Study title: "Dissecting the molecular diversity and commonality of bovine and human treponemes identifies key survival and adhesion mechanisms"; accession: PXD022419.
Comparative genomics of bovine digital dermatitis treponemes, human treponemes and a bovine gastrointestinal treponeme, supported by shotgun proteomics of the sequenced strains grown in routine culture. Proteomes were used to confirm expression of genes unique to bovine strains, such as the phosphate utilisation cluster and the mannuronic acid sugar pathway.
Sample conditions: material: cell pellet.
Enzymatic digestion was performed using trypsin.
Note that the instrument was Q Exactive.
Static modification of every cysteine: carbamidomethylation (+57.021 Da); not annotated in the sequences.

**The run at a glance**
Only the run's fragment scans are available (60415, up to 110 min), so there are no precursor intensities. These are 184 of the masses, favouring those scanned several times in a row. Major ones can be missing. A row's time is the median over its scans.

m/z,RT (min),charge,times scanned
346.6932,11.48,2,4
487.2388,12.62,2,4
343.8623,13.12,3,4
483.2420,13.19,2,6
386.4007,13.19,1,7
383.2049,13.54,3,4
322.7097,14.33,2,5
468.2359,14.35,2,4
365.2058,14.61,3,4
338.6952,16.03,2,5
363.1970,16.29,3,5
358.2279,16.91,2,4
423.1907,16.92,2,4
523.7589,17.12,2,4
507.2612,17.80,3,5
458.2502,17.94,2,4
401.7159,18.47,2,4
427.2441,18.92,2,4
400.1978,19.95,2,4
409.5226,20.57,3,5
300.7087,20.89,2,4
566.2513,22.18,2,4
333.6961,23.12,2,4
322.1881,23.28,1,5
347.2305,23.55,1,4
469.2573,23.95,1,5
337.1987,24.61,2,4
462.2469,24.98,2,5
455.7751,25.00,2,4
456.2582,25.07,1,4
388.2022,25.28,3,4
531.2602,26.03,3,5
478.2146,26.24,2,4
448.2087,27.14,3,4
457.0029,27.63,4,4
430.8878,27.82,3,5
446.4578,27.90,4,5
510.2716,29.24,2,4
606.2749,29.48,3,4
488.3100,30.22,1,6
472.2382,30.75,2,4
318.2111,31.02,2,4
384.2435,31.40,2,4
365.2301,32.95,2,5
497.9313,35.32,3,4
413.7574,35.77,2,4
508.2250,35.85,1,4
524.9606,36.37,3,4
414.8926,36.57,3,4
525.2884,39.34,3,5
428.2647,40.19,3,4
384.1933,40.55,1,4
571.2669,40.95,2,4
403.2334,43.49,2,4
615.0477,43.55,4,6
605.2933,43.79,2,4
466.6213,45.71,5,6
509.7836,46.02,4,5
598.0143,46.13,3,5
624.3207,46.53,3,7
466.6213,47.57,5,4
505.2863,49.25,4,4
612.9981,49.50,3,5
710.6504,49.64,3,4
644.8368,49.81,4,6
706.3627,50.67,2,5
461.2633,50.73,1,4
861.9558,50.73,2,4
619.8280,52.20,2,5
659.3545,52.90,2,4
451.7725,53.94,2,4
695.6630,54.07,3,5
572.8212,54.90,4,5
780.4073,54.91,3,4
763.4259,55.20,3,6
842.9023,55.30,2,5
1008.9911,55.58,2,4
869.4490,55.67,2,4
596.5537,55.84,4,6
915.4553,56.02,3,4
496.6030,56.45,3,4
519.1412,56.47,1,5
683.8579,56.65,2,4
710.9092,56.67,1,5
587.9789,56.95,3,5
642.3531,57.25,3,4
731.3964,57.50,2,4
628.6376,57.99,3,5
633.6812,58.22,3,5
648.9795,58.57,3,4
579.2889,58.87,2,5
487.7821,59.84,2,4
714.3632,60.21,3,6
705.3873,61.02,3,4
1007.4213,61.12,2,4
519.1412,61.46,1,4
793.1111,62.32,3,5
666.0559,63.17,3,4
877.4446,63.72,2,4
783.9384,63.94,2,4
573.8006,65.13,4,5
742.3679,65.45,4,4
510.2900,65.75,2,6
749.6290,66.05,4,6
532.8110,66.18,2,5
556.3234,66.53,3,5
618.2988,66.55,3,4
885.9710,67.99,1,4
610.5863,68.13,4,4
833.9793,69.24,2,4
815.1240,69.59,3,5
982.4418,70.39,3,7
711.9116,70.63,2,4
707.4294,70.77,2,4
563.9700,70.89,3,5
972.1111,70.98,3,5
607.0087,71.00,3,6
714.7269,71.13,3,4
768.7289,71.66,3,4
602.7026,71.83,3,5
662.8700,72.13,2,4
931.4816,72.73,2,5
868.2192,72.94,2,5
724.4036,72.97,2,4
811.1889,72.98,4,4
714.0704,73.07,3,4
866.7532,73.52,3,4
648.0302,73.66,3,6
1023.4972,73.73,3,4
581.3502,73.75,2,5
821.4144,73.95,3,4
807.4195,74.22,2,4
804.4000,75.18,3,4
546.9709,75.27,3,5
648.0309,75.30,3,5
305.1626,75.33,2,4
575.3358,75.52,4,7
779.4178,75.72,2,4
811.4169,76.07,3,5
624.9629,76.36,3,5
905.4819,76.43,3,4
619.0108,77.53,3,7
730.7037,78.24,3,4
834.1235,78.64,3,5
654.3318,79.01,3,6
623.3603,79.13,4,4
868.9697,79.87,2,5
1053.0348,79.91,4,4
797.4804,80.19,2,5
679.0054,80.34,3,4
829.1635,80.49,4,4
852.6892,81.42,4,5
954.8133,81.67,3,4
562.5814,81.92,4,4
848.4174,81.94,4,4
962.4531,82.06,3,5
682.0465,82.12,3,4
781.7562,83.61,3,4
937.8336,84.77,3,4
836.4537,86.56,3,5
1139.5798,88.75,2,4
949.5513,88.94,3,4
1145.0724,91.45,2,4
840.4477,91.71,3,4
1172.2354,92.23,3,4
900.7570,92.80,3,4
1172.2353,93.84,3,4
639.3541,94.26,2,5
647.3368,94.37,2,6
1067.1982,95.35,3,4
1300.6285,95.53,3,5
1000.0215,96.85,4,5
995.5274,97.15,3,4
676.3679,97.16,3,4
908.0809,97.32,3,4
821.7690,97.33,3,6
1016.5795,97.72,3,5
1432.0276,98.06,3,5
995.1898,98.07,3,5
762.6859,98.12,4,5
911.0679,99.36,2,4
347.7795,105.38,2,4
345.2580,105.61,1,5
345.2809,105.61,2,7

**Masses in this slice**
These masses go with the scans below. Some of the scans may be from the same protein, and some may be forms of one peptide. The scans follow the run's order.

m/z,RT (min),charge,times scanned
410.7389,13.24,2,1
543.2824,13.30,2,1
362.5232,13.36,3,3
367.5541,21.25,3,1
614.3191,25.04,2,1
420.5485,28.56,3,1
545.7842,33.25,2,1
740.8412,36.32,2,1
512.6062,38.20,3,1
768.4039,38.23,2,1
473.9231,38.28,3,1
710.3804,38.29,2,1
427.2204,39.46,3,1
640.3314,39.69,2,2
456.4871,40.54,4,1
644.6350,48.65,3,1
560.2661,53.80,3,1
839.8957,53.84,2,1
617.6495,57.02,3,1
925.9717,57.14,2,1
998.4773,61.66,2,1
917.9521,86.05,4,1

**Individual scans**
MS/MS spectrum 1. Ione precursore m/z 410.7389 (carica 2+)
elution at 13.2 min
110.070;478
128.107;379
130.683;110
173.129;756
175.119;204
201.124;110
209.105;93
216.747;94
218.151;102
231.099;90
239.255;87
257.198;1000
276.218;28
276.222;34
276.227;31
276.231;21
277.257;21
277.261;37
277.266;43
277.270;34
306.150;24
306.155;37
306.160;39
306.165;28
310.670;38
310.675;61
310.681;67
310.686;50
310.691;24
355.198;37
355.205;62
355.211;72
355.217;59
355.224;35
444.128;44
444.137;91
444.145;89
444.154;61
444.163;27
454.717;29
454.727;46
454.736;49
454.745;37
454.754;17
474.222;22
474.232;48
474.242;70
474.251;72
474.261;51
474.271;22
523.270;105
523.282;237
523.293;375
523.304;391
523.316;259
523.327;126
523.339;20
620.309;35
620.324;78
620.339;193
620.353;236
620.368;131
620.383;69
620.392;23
Peaks accounted for:
immonium H	110.070
a2+	173.129
b2+	201.124
y2+	218.151
int(PAH)	306.155
y6++	310.681
y3+	355.211
int(PPAHA)	474.251
y6+	620.353
Ranking: {"VTPPAHAK": "high, 90%"}
Protein: Isoleucine--tRNA ligase (ileS, A0A0B7GSV4, Treponema phagedenis)

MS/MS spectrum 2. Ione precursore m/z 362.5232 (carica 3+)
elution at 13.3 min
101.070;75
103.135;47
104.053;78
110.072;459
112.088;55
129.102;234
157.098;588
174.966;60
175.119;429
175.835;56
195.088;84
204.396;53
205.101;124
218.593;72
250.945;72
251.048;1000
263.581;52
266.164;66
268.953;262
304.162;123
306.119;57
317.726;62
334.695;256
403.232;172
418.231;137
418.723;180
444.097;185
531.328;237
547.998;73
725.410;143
Peaks accounted for:
immonium Q	101.070
immonium M	104.053
immonium H	110.072
immonium R-NH3	112.088
y1+	175.119
int(GH)	195.088
a2+	205.101
y4++	266.164
y2+	304.162
y5++	334.695
y3+	403.232
y7-H2O++	418.231
y7-NH3++	418.723
y4+	531.328
y6+	725.410
Ranking: {"TMQGHKVER": "very high, 99%"}
Protein: Isoleucine--tRNA ligase (ileS, A0A0B7GSV4, Treponema phagedenis)

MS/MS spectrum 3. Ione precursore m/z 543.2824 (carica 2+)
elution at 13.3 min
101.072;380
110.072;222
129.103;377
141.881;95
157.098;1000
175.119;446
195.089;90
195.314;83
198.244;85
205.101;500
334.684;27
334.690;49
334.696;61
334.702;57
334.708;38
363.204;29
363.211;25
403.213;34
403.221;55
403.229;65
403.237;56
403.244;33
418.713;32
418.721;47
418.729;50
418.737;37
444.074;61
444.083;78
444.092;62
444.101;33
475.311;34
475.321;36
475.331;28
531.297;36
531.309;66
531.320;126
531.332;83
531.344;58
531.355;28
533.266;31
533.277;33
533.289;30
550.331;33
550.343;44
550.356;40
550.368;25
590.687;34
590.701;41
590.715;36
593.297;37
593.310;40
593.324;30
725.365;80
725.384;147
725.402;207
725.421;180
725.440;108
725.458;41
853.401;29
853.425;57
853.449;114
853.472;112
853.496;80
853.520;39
The same neutral mass as scan 2, at another charge and at about the same time. The peaks in common include scan 2's y1+, y3+, y4+, y5++ and y6+.
Peaks accounted for:
immonium Q	101.072
immonium H	110.072
y1+	175.119
a2+	205.101
y5++	334.696
y6++	363.204
y3+	403.229
y7-NH3++	418.721
y4+	531.320
y6+	725.402
y7+	853.472
Ranking: {"TMQGHKVER": "very high, 99%"}
Protein: Isoleucine--tRNA ligase (ileS, A0A0B7GSV4, Treponema phagedenis)

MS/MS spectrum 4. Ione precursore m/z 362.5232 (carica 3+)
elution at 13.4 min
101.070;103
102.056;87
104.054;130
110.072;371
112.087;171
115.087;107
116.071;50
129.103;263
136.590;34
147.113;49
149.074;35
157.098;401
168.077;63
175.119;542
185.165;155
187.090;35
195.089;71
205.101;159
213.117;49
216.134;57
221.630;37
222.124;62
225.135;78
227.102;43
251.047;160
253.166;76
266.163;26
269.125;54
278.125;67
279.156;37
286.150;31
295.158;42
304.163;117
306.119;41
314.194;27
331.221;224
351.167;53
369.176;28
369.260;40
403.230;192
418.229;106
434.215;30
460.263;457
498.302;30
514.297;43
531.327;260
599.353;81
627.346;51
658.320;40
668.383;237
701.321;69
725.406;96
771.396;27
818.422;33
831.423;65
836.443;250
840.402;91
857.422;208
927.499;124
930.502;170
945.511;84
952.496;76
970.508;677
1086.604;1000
Same precursor as scan 2 and at about the same time. The peaks in common include scan 2's y1+, y2+, y3+, y4+, y4++ and y6+.
Peaks accounted for:
immonium Q	101.070
immonium E	102.056
immonium M	104.054
immonium H	110.072
immonium R-NH3	112.087
y1+	175.119
a2+	205.101
y4++	266.163
b5++	278.125
y2-H2O+	286.150
y2+	304.163
y3+	403.230
y7-H2O++	418.229
y4-NH3+	514.297
y4+	531.327
y5+	668.383
y6+	725.406
y7-NH3+	836.443
Ranking: {"TMQGHKVER": "very high, 99%"}
Protein: Isoleucine--tRNA ligase (ileS, A0A0B7GSV4, Treponema phagedenis)
Further peaks fit a co-eluting peptide: VIREEERR (3+), giving y2+ 331.221, b3+ 369.260, y3+ 460.263, b4+ 498.302, b5+ 627.346

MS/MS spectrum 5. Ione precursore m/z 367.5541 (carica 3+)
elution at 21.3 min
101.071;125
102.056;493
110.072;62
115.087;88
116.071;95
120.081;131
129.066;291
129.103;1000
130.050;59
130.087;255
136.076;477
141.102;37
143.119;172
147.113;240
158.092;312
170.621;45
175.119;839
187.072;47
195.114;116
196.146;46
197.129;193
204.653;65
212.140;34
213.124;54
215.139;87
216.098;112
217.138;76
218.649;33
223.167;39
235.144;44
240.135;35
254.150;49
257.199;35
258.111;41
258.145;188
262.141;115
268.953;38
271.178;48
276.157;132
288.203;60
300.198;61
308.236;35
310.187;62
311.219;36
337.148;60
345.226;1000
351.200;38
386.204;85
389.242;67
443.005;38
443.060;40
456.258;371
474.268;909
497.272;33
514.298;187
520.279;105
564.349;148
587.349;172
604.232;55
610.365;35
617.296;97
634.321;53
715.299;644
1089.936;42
Peaks accounted for:
int(GA-CO)	101.071
immonium E	102.056
int(GA)	129.066
b2++	129.103
y1-NH3+	158.092
y1+	175.119
int(EG)	187.072
b2+	257.199
int(GAE)	258.111
y2-NH3+	271.178
y2+	288.203
y3+	345.226
int(KGAE)	386.204
y4-H2O+	456.258
y4+	474.268
b5-NH3+	497.272
b5+	514.298
y5+	587.349
b6-NH3+	610.365
Ranking: {"KKGAELEGLR": "very high, 99%"}
Protein: Isoleucine--tRNA ligase (ileS, A0A0B7GSV4, Treponema phagedenis)

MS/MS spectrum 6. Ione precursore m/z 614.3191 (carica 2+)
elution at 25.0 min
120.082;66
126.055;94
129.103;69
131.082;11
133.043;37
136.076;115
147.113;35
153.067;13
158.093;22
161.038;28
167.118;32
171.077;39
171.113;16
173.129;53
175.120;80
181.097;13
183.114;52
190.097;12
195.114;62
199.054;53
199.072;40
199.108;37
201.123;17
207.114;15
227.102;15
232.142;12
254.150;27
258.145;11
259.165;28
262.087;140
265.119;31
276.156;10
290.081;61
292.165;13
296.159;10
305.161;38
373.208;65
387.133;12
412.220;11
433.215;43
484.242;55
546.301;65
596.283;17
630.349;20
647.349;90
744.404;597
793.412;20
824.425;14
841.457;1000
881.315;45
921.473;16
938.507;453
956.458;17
Peaks accounted for:
y1-H2O+	129.103
immonium Y	136.076
y1+	147.113
a2+	173.129
b2-H2O+	183.114
b2+	201.123
b3-H2O+	254.150
y2-H2O+	258.145
y2+	276.156
y3+	373.208
y4-H2O+	484.242
y5+	630.349
y6+	793.412
y7+	956.458
Ranking: {"LSAYYKEPEK": "high, 90%"}
Protein: a variant or close relative of Isoleucine--tRNA ligase (ileS, A0A0B7GSV4, Treponema phagedenis)

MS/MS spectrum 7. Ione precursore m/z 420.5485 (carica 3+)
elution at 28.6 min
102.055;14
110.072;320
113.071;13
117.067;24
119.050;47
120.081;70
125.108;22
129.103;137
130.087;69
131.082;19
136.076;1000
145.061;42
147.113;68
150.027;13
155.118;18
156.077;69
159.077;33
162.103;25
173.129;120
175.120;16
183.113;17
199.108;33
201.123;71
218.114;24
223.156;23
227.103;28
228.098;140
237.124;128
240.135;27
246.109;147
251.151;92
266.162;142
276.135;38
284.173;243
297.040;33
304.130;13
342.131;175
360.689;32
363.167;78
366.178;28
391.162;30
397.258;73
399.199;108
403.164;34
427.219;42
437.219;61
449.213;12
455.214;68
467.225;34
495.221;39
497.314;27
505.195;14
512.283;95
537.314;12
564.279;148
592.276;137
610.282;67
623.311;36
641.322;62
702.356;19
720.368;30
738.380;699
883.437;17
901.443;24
Peaks accounted for:
immonium E	102.055
immonium H	110.072
int(SG-CO)	117.067
y1-H2O+	129.103
y1-NH3+	130.087
int(GT-CO)	131.082
immonium Y	136.076
int(SG)	145.061
y1+	147.113
int(GT)	159.077
a2+	173.129
b2-H2O+	183.113
int(PE-CO)	199.108
b2+	201.123
int(LH-CO)	223.156
int(PE)	227.103
int(SGT-H2O)	228.098
b3-H2O+	240.135
int(SGT)	246.109
int(LH)	251.151
y2-H2O+	266.162
y2+	284.173
int(PED)	342.131
y6-H2O++	360.689
int(DLH)	366.178
y3+	397.258
int(PEDL)	455.214
int(EDLH)	495.221
int(YPED)	505.195
y4+	512.283
int(PEDLH)	592.276
y5-H2O+	623.311
y5+	641.322
y6-H2O+	720.368
y6+	738.380
y7-H2O+	883.437
y7+	901.443
Ranking: {"LSGTYPEDLHK": "very high, 99%"}
Protein: Isoleucine--tRNA ligase (ileS, A0A0B7GSV4, Treponema phagedenis)

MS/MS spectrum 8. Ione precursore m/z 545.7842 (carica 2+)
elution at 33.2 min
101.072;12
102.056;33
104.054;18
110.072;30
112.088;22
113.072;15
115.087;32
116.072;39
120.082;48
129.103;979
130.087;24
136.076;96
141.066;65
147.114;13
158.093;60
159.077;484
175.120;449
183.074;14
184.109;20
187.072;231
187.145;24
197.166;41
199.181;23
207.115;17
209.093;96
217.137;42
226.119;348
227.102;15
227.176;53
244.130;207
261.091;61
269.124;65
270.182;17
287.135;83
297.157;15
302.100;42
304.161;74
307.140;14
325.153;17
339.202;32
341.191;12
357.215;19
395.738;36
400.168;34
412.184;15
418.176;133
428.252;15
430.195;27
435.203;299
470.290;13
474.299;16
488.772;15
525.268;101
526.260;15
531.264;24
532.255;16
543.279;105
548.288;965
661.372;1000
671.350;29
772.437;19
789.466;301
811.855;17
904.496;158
Peaks accounted for:
immonium E	102.056
immonium M	104.054
immonium R-NH3	112.088
y1-NH3+	158.093
a2+	159.077
y1+	175.120
b2+	187.072
int(LI-CO)	199.181
int(LI)	227.176
int(DK)	244.130
int(ME)	261.091
y2-NH3+	287.135
b3+	302.100
y2+	304.161
int(DKL)	357.215
b4-H2O+	412.184
y3-NH3+	418.176
int(ADKL)	428.252
b4+	430.195
y3+	435.203
b5-H2O+	525.268
y4-NH3+	531.264
b5+	543.279
y4+	548.288
y5+	661.372
y6-NH3+	772.437
y6+	789.466
y7+	904.496
Ranking: {"DADKLIMER": "very high, 99%"}
Protein: Isoleucine--tRNA ligase (ileS, A0A0B7GSV4, Treponema phagedenis)

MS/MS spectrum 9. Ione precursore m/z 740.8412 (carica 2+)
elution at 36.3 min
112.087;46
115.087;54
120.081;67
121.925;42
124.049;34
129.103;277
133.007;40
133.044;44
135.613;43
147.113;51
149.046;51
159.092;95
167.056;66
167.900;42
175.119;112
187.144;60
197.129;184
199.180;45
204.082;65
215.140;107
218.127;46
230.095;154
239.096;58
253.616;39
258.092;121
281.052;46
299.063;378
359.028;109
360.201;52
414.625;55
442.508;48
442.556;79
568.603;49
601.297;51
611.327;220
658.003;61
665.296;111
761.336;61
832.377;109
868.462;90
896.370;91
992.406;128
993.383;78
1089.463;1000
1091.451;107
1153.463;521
Peaks accounted for:
immonium R-NH3	112.087
immonium C(cam)	133.044
y1+	175.119
a2+	187.144
b2-H2O+	197.129
b2+	215.140
y6+	665.296
y7-CH4SO+	761.336
y8-CH4SO+	832.377
y8+	896.370
y9-CH4SO+	992.406
y10-CH4SO+	1089.463
y10+	1153.463
Ranking: {"ITIPCACGGTM[Oxidation]QR": "high, 90%"}
Protein: Isoleucine--tRNA ligase (ileS, A0A0B7GSV4, Treponema phagedenis)

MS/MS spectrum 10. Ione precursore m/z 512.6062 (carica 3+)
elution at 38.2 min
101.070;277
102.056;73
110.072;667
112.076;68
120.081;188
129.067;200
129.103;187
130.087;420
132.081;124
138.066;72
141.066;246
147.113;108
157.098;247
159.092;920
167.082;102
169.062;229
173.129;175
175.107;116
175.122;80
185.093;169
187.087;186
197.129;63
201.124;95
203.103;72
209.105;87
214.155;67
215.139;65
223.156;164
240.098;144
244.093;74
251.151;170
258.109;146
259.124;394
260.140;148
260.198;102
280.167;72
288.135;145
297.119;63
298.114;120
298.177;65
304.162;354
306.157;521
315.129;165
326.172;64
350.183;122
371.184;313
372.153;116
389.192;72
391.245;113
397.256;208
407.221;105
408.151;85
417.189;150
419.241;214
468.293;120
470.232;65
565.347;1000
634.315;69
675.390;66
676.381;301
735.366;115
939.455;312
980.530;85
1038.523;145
Peaks accounted for:
immonium Q	101.070
immonium E	102.056
immonium H	110.072
y1-H2O+	129.103
y1-NH3+	130.087
y1+	147.113
immonium W	159.092
b2-NH3+	169.062
y2+	260.198
b3-H2O+	297.119
int(PAH)	306.157
b3+	315.129
int(NEQ)	372.153
y3+	397.256
int(PAHI)	419.241
y4+	468.293
y5+	565.347
y6-NH3+	676.381
y8+	980.530
Ranking: {"ANEQITWQPAHIK": "very high, 99%"}
Protein: Isoleucine--tRNA ligase (ileS, A0A0B7GSV4, Treponema phagedenis)
Further peaks fit a co-eluting peptide: TTPSIVGFTSKDER (3+), giving b2+ 203.103, y2+ 304.162, y5+ 634.315, y6+ 735.366, y8+ 939.455, y9+ 1038.523

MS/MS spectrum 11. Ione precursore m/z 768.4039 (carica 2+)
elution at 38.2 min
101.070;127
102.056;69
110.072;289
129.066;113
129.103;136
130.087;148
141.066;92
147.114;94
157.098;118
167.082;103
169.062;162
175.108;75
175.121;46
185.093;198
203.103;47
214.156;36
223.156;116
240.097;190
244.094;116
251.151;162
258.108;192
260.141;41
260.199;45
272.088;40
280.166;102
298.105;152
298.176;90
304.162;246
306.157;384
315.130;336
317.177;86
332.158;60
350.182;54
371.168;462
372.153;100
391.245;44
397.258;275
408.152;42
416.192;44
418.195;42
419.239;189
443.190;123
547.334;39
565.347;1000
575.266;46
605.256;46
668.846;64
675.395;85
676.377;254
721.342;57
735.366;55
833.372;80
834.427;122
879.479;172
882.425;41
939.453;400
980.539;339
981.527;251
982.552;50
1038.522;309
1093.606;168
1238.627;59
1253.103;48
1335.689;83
Same neutral mass as scan 10, at another charge and at about the same time. The peaks in common include that scan's b3+, y1+, y2+, y3+, y5+ and y8+.
Peaks accounted for:
immonium Q	101.070
immonium E	102.056
immonium H	110.072
y1-H2O+	129.103
y1-NH3+	130.087
y1+	147.114
b2-NH3+	169.062
y2+	260.199
b3-NH3+	298.105
int(PAH)	306.157
b3+	315.130
int(NEQ)	372.153
y3+	397.258
int(TWQ)	416.192
int(PAHI)	419.239
b4+	443.190
y5+	565.347
y6-NH3+	676.377
y7+	879.479
y8+	980.539
y9+	1093.606
Ranking: {"ANEQITWQPAHIK": "very high, 99%"}
Protein: Isoleucine--tRNA ligase (ileS, A0A0B7GSV4, Treponema phagedenis)
Further peaks fit a co-eluting peptide: TTPSIVGFTSKDER (2+), giving y1+ 175.121, b2+ 203.103, y2+ 304.162, y6+ 735.366, y8+ 939.453, y9+ 1038.522, y12+ 1335.689

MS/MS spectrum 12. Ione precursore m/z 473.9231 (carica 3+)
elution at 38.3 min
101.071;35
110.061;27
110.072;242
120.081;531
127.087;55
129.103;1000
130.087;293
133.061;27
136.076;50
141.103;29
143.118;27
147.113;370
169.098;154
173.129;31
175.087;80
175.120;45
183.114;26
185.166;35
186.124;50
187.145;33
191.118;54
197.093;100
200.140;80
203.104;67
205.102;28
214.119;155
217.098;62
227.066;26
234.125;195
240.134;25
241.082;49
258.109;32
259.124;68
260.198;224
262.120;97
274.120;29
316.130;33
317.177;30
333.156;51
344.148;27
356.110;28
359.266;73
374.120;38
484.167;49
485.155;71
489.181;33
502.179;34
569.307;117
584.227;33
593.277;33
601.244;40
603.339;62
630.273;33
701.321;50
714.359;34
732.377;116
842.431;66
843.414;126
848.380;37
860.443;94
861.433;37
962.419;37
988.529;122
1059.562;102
Peaks accounted for:
immonium Q	101.071
immonium F	120.081
y1-H2O+	129.103
y1-NH3+	130.087
y1+	147.113
a2+	186.124
b2-NH3+	197.093
int(AK)	200.140
b2+	214.119
int(NF-CO)	234.125
int(QE)	258.109
y2+	260.198
int(NF)	262.120
int(NFA)	333.156
int(EDV)	344.148
int(EED-H2O)	356.110
y3+	359.266
int(EED)	374.120
int(QEED)	502.179
y5+	603.339
y6-H2O+	714.359
y6+	732.377
y7-H2O+	842.431
y7-NH3+	843.414
y7+	860.443
y8+	988.529
y9+	1059.562
Ranking: {"VNFAKQEEDVLK": "very high, 99%"}
Protein: Isoleucine--tRNA ligase (ileS, A0A0B7GSV4, Treponema phagedenis)

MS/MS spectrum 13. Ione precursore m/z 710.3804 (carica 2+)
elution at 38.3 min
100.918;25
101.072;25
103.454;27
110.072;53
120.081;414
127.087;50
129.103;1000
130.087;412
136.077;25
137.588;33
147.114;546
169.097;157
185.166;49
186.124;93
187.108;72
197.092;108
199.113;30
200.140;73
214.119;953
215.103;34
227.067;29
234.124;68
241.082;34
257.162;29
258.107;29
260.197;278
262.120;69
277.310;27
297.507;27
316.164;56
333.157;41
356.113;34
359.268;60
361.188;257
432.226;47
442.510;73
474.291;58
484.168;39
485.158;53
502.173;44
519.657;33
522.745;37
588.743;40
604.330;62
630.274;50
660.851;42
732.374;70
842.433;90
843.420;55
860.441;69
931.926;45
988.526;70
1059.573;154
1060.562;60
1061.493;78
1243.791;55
Same neutral mass as scan 12, in a different charge state and at about the same time. Recurring here: that scan's b2+, y1+, y2+, y3+, y6+, y7+, y8+ and y9+.
Peaks accounted for:
immonium Q	101.072
immonium F	120.081
y1-H2O+	129.103
y1-NH3+	130.087
y1+	147.114
a2+	186.124
int(DV-CO)	187.108
b2-NH3+	197.092
int(AK)	200.140
b2+	214.119
int(DV)	215.103
int(NF-CO)	234.124
int(KQ)	257.162
int(QE)	258.107
y2+	260.197
int(NF)	262.120
int(NFA)	333.157
y3+	359.268
b3+	361.188
b4+	432.226
y4+	474.291
b9-NH3++	522.745
y11++	660.851
y6+	732.374
y7-H2O+	842.433
y7-NH3+	843.420
y7+	860.441
y8+	988.526
y9+	1059.573
b9+	1061.493
Ranking: {"VNFAKQEEDVLK": "very high, 99%"}
Protein: Isoleucine--tRNA ligase (ileS, A0A0B7GSV4, Treponema phagedenis)

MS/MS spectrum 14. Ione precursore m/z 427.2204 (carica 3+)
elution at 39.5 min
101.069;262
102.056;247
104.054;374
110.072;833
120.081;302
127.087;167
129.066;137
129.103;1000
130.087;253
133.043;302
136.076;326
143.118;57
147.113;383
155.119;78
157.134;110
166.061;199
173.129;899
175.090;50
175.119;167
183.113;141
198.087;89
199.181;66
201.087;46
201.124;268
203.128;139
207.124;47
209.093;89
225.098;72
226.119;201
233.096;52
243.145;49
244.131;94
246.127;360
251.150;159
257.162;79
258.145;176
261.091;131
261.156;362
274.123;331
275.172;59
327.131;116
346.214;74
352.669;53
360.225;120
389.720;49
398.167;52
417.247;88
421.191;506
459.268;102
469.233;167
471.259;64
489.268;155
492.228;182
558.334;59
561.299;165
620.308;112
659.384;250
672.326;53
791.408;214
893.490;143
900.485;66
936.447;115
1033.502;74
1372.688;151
Peaks accounted for:
immonium F	120.081
y1-H2O+	129.103
y1-NH3+	130.087
a1+	133.043
y1+	147.113
y5-NH3++	244.131
a2+	246.127
y2-H2O+	257.162
y2-NH3+	258.145
b2+	274.123
y2+	275.172
y4+	417.247
b3+	421.191
b4+	492.228
y6+	561.299
y7-NH3+	672.326
Ranking: {"CLFAVQGSAAQK": "very high, 99%"}
Protein: Isoleucine--tRNA ligase (ileS, A0A0B7GSV4, Treponema phagedenis)

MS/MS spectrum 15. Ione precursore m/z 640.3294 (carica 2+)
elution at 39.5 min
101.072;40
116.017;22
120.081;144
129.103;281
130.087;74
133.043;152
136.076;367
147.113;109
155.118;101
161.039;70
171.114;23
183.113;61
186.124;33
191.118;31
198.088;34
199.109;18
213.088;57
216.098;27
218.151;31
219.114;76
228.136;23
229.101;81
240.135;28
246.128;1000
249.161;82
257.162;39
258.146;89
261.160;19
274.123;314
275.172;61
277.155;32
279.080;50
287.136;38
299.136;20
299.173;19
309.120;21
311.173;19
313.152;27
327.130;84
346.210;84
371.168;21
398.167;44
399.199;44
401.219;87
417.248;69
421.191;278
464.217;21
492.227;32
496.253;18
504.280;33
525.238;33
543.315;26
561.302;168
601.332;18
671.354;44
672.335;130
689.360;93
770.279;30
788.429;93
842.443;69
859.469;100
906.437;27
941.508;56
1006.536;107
Same neutral mass as scan 14, at another charge and at about the same time. The peaks in common include scan 14's b2+, b3+, b4+, y1+, y2+, y4+ and y6+.
Peaks accounted for:
immonium Q	101.072
immonium F	120.081
y1-H2O+	129.103
y1-NH3+	130.087
a1+	133.043
y1+	147.113
int(AV)	171.114
int(FA-CO)	191.118
int(GSA-H2O)	198.088
int(GSA)	216.098
int(FA)	219.114
int(VQ)	228.136
a2+	246.128
y2-H2O+	257.162
y2-NH3+	258.146
int(LF)	261.160
b2+	274.123
y2+	275.172
int(GSAA)	287.136
int(AVQ)	299.173
y3+	346.210
y4+	417.248
b3+	421.191
b4+	492.227
y5+	504.280
y6+	561.302
y7-H2O+	671.354
y7-NH3+	672.335
y7+	689.360
y8+	788.429
y9-NH3+	842.443
y9+	859.469
y10+	1006.536
Ranking: {"CLFAVQGSAAQK": "very high, 99%"}
Protein: Isoleucine--tRNA ligase (ileS, A0A0B7GSV4, Treponema phagedenis)

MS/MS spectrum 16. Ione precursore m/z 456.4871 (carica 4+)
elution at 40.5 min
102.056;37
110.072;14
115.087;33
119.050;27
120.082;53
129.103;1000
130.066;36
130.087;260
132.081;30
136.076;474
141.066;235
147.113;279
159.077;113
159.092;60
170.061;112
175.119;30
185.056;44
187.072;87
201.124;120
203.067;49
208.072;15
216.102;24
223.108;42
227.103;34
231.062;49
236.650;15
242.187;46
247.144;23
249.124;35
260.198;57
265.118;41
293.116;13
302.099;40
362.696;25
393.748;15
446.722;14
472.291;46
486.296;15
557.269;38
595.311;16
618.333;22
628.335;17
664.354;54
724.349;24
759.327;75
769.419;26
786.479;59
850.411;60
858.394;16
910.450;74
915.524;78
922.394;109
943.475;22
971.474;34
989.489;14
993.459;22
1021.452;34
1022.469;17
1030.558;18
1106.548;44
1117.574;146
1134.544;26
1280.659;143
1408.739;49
Peaks accounted for:
immonium E	102.056
y1-H2O+	129.103
y1-NH3+	130.087
immonium Y	136.076
y1+	147.113
a2+	159.077
b2+	187.072
y2-H2O+	242.187
y2+	260.198
b3+	302.099
y7++	393.748
y7+	786.479
y8+	915.524
y9+	1030.558
y10+	1117.574
y11+	1280.659
y12+	1408.739
Ranking: {"ADDLKYSDEGVRDVLK": "very high, 99%"}
Protein: Isoleucine--tRNA ligase (ileS, A0A0B7GSV4, Treponema phagedenis)

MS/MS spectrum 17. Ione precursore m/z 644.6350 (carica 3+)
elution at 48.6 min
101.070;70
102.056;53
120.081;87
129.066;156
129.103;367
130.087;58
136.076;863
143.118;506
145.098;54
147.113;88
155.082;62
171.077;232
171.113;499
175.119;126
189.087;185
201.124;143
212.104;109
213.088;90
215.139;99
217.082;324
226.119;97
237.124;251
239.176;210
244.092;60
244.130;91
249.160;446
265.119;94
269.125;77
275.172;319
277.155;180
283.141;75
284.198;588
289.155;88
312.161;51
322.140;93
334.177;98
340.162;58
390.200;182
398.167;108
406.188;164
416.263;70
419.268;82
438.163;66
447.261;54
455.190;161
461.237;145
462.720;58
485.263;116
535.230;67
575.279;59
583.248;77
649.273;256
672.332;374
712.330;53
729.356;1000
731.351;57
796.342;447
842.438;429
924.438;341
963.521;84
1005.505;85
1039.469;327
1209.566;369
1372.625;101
Peaks accounted for:
immonium E	102.056
immonium F	120.081
immonium Y	136.076
y1+	175.119
a2+	189.087
b2+	217.082
int(TYG)	322.140
int(YGI)	334.177
y3+	406.188
y7++	462.720
y4+	535.230
y5+	649.273
y6+	796.342
y7+	924.438
y8+	1039.469
y10+	1209.566
y11+	1372.625
Ranking: {"TDIETYGIDKFNEACR": "very high, 99%"}
Protein: Isoleucine--tRNA ligase (ileS, A0A0B7GSV4, Treponema phagedenis)
Further peaks fit a co-eluting peptide: GLLYIGPNADGAK (2+), giving y1+ 147.113, b2+ 171.113, y3+ 275.172, b3+ 284.198, y4+ 390.200, b4+ 447.261, y5+ 461.237, y6+ 575.279, y7+ 672.332, y8+ 729.356, y9+ 842.438, y10+ 1005.505

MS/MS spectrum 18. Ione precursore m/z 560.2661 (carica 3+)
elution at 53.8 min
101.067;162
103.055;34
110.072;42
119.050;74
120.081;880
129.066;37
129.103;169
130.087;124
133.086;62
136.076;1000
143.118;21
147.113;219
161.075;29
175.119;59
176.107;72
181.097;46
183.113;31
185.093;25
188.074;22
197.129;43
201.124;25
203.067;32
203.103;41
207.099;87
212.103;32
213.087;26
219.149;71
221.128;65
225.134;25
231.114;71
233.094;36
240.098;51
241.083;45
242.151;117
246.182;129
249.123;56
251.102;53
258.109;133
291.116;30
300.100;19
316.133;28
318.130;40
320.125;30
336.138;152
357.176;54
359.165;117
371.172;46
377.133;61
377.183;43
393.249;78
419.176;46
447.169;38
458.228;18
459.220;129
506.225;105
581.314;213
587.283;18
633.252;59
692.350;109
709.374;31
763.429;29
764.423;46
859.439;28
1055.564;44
Peaks accounted for:
immonium F	120.081
y1-H2O+	129.103
y1-NH3+	130.087
immonium Y	136.076
y1+	147.113
y3++	197.129
int(SD)	203.067
a2+	221.128
b2-H2O+	231.114
int(QE-H2O)	240.098
y2+	246.182
b2+	249.123
int(QE)	258.109
int(GMF)	336.138
int(QEV)	357.176
b3+	377.183
y3+	393.249
int(TQEV)	458.228
b4+	506.225
y5+	581.314
y10++	587.283
y6-NH3+	692.350
y6+	709.374
Ranking: {"FTQEVSDYQGMFVK": "very high, 99%"}
Protein: Isoleucine--tRNA ligase (ileS, A0A0B7GSV4, Treponema phagedenis)

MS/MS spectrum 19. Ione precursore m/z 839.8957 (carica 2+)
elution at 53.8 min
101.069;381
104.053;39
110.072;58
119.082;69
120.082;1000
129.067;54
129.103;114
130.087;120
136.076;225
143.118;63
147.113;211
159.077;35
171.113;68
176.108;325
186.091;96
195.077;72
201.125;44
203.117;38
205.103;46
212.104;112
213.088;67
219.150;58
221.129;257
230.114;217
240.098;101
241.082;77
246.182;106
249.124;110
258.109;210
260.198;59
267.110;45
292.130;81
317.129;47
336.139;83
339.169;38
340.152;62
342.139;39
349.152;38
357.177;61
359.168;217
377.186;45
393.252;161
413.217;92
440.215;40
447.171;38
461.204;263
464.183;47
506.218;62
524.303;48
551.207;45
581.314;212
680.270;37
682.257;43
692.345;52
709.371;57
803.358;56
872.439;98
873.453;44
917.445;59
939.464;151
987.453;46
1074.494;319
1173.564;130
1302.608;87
Same neutral mass as scan 18, at another charge and at about the same time. Shared peaks include that scan's b2+, b3+, y1+, y2+, y3+, y5+ and y6+.
Peaks accounted for:
immonium M	104.053
immonium F	120.082
y1-H2O+	129.103
y1-NH3+	130.087
immonium Y	136.076
y1+	147.113
int(TQ-H2O)	212.104
a2+	221.129
int(TQ)	230.114
int(QE-H2O)	240.098
y2+	246.182
b2+	249.124
int(QE)	258.109
int(YQ)	292.130
int(QGM)	317.129
int(GMF)	336.139
int(QEV-H2O)	339.169
int(YQG)	349.152
int(QEV)	357.177
b3-H2O+	359.168
b3+	377.186
y3+	393.252
y5+	581.314
y6-NH3+	692.345
y6+	709.371
y7+	872.439
y9+	1074.494
y10+	1173.564
y11+	1302.608
Ranking: {"FTQEVSDYQGMFVK": "very high, 99%"}
Protein: Isoleucine--tRNA ligase (ileS, A0A0B7GSV4, Treponema phagedenis)

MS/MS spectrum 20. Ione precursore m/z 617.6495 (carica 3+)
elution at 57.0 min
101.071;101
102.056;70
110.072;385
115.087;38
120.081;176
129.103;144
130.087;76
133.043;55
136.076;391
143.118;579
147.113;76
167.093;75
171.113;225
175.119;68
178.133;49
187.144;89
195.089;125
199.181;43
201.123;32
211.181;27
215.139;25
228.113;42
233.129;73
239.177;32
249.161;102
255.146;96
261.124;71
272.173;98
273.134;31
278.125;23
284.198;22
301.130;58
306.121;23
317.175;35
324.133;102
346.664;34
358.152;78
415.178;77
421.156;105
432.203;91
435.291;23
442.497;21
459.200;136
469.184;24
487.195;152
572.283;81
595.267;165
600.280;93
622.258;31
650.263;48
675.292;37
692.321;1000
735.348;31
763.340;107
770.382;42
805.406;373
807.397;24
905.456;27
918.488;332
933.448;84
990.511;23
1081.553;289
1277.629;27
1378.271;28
Peaks accounted for:
immonium E	102.056
immonium H	110.072
immonium C(cam)	133.043
immonium Y	136.076
a2+	143.118
int(GH-CO)	167.093
b2+	171.113
y1+	175.119
int(GH)	195.089
int(PY-CO)	233.129
y2-NH3+	255.146
int(PY)	261.124
y2+	272.173
int(HY-CO)	273.134
b3+	284.198
int(HY)	301.130
int(EGH-H2O)	306.121
int(EGH)	324.133
y5++	346.664
int(GHY)	358.152
y3-NH3+	415.178
int(PYC)	421.156
y3+	432.203
int(YEGH)	487.195
y4+	595.267
y5-NH3+	675.292
y5+	692.321
b7+	770.382
y6+	805.406
a8+	905.456
y7+	918.488
b8+	933.448
y8+	1081.553
Ranking: {"GLLYEGHYILPYCPR": "very high, 99%"}
Protein: Isoleucine--tRNA ligase (ileS, A0A0B7GSV4, Treponema phagedenis)

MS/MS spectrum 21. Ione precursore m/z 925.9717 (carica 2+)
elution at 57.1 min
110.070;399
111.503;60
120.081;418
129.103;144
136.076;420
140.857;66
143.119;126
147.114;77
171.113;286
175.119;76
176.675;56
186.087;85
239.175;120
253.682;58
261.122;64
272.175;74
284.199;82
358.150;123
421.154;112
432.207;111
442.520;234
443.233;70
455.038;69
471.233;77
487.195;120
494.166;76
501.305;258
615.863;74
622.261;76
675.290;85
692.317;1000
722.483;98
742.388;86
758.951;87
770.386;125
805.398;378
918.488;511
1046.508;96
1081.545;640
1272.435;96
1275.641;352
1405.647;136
The same neutral mass as scan 20, at another charge and at about the same time. Shared peaks include scan 20's b7+, y1+, y2+, y3+, y5+, y6+, y7+ and y8+.
Peaks accounted for:
immonium H	110.070
immonium Y	136.076
a2+	143.119
b2+	171.113
y1+	175.119
int(PY)	261.122
y2+	272.175
b3+	284.199
int(GHY)	358.150
int(PYC)	421.154
y3+	432.207
int(GHYI)	471.233
int(YEGH)	487.195
y5-NH3+	675.290
y5+	692.317
a7+	742.388
b7+	770.386
y6+	805.398
y7+	918.488
y8+	1081.545
y10+	1275.641
Ranking: {"GLLYEGHYILPYCPR": "very high, 99%"}
Protein: Isoleucine--tRNA ligase (ileS, A0A0B7GSV4, Treponema phagedenis)

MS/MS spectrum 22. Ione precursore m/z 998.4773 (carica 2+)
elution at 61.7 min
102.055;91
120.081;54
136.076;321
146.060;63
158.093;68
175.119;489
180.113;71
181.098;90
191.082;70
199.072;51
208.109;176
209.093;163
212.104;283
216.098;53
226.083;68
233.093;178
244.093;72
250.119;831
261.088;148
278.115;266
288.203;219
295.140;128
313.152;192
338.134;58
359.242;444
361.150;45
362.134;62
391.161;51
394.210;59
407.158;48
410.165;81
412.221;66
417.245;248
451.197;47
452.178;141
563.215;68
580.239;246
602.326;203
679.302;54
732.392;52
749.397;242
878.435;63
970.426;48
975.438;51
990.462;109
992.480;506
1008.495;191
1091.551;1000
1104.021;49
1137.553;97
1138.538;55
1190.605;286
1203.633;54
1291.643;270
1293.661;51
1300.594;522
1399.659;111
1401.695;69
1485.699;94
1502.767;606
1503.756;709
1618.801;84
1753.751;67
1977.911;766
Peaks accounted for:
immonium E	102.055
immonium F	120.081
immonium Y	136.076
y1-NH3+	158.093
y1+	175.119
int(PN)	212.104
int(NT)	216.098
int(NE-H2O)	226.083
int(NE)	244.093
a2+	250.119
b2-NH3+	261.088
b2+	278.115
y2+	288.203
int(PNT-H2O)	295.140
int(PNT)	313.152
y3+	359.242
b3-H2O+	361.150
b3-NH3+	362.134
int(NEF)	391.161
int(PNTV)	412.221
y6+	602.326
y7+	749.397
y8+	878.435
y9-NH3+	975.438
y9+	992.480
y10+	1091.551
y11+	1190.605
y12+	1291.643
y14+	1502.767
Ranking: {"NYTDPNTVVNEFGADALR": "very high, 99%"}
Protein: Isoleucine--tRNA ligase (ileS, A0A0B7GSV4, Treponema phagedenis)

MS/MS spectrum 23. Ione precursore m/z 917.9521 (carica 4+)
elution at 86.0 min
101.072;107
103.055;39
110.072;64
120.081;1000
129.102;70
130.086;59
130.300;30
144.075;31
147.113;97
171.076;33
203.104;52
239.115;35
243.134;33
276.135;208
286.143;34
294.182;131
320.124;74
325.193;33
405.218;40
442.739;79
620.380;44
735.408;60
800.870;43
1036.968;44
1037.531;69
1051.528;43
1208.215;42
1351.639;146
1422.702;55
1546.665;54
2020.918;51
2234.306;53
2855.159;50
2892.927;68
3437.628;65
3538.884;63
Peaks accounted for:
a2+	101.072
immonium H	110.072
immonium F	120.081
y1-H2O+	129.102
y1-NH3+	130.086
y1+	147.113
int(HT)	239.115
b3+	276.135
int(LGD)	286.143
y2+	294.182
int(GDF)	320.124
y5+	620.380
y6+	735.408
y12+	1351.639
y13+	1422.702
Ranking: {"GAFQTLLGDFVSTEDGTGIVHTAPGFGEEDNLVFK": "low, 60%"}
Protein: Isoleucine--tRNA ligase (ileS, A0A0B7GSV4, Treponema phagedenis), if the peptide is right

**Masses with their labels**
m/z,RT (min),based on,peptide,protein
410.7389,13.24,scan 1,VTPPAHAK,ileS
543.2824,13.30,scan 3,TMQGHKVER,ileS
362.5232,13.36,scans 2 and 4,TMQGHKVER,ileS
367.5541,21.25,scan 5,KKGAELEGLR,ileS
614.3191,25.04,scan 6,LSAYYKEPEK,a variant or close relative of ileS
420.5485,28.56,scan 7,LSGTYPEDLHK,ileS
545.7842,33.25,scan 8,DADKLIMER,ileS
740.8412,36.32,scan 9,ITIPCACGGTM[Oxidation]QR,ileS
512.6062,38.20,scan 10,ANEQITWQPAHIK,ileS
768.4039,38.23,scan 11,ANEQITWQPAHIK,ileS
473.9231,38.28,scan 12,VNFAKQEEDVLK,ileS
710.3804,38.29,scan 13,VNFAKQEEDVLK,ileS
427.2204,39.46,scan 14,CLFAVQGSAAQK,ileS
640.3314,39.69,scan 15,CLFAVQGSAAQK,ileS
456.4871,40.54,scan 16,ADDLKYSDEGVRDVLK,ileS
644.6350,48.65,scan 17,TDIETYGIDKFNEACR,ileS
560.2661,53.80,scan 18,FTQEVSDYQGMFVK,ileS
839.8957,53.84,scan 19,FTQEVSDYQGMFVK,ileS
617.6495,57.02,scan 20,GLLYEGHYILPYCPR,ileS
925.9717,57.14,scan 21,GLLYEGHYILPYCPR,ileS
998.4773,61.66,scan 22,NYTDPNTVVNEFGADALR,ileS
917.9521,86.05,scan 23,GAFQTLLGDFVSTEDGTGIVHTAPGFGEEDNLVFK (uncertain),"ileS, if the peptide is right"

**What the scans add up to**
- Scans 1, 2, 3, 4, 5, 6, 7, 8, 9, 10, 11, 12, 13, 14, 15, 16, 17, 18, 19, 20, 21 and 22: 15 peptides of Isoleucine--tRNA ligase (ileS, A0A0B7GSV4, Treponema phagedenis) or of its close relatives. Scan 23 may belong here too.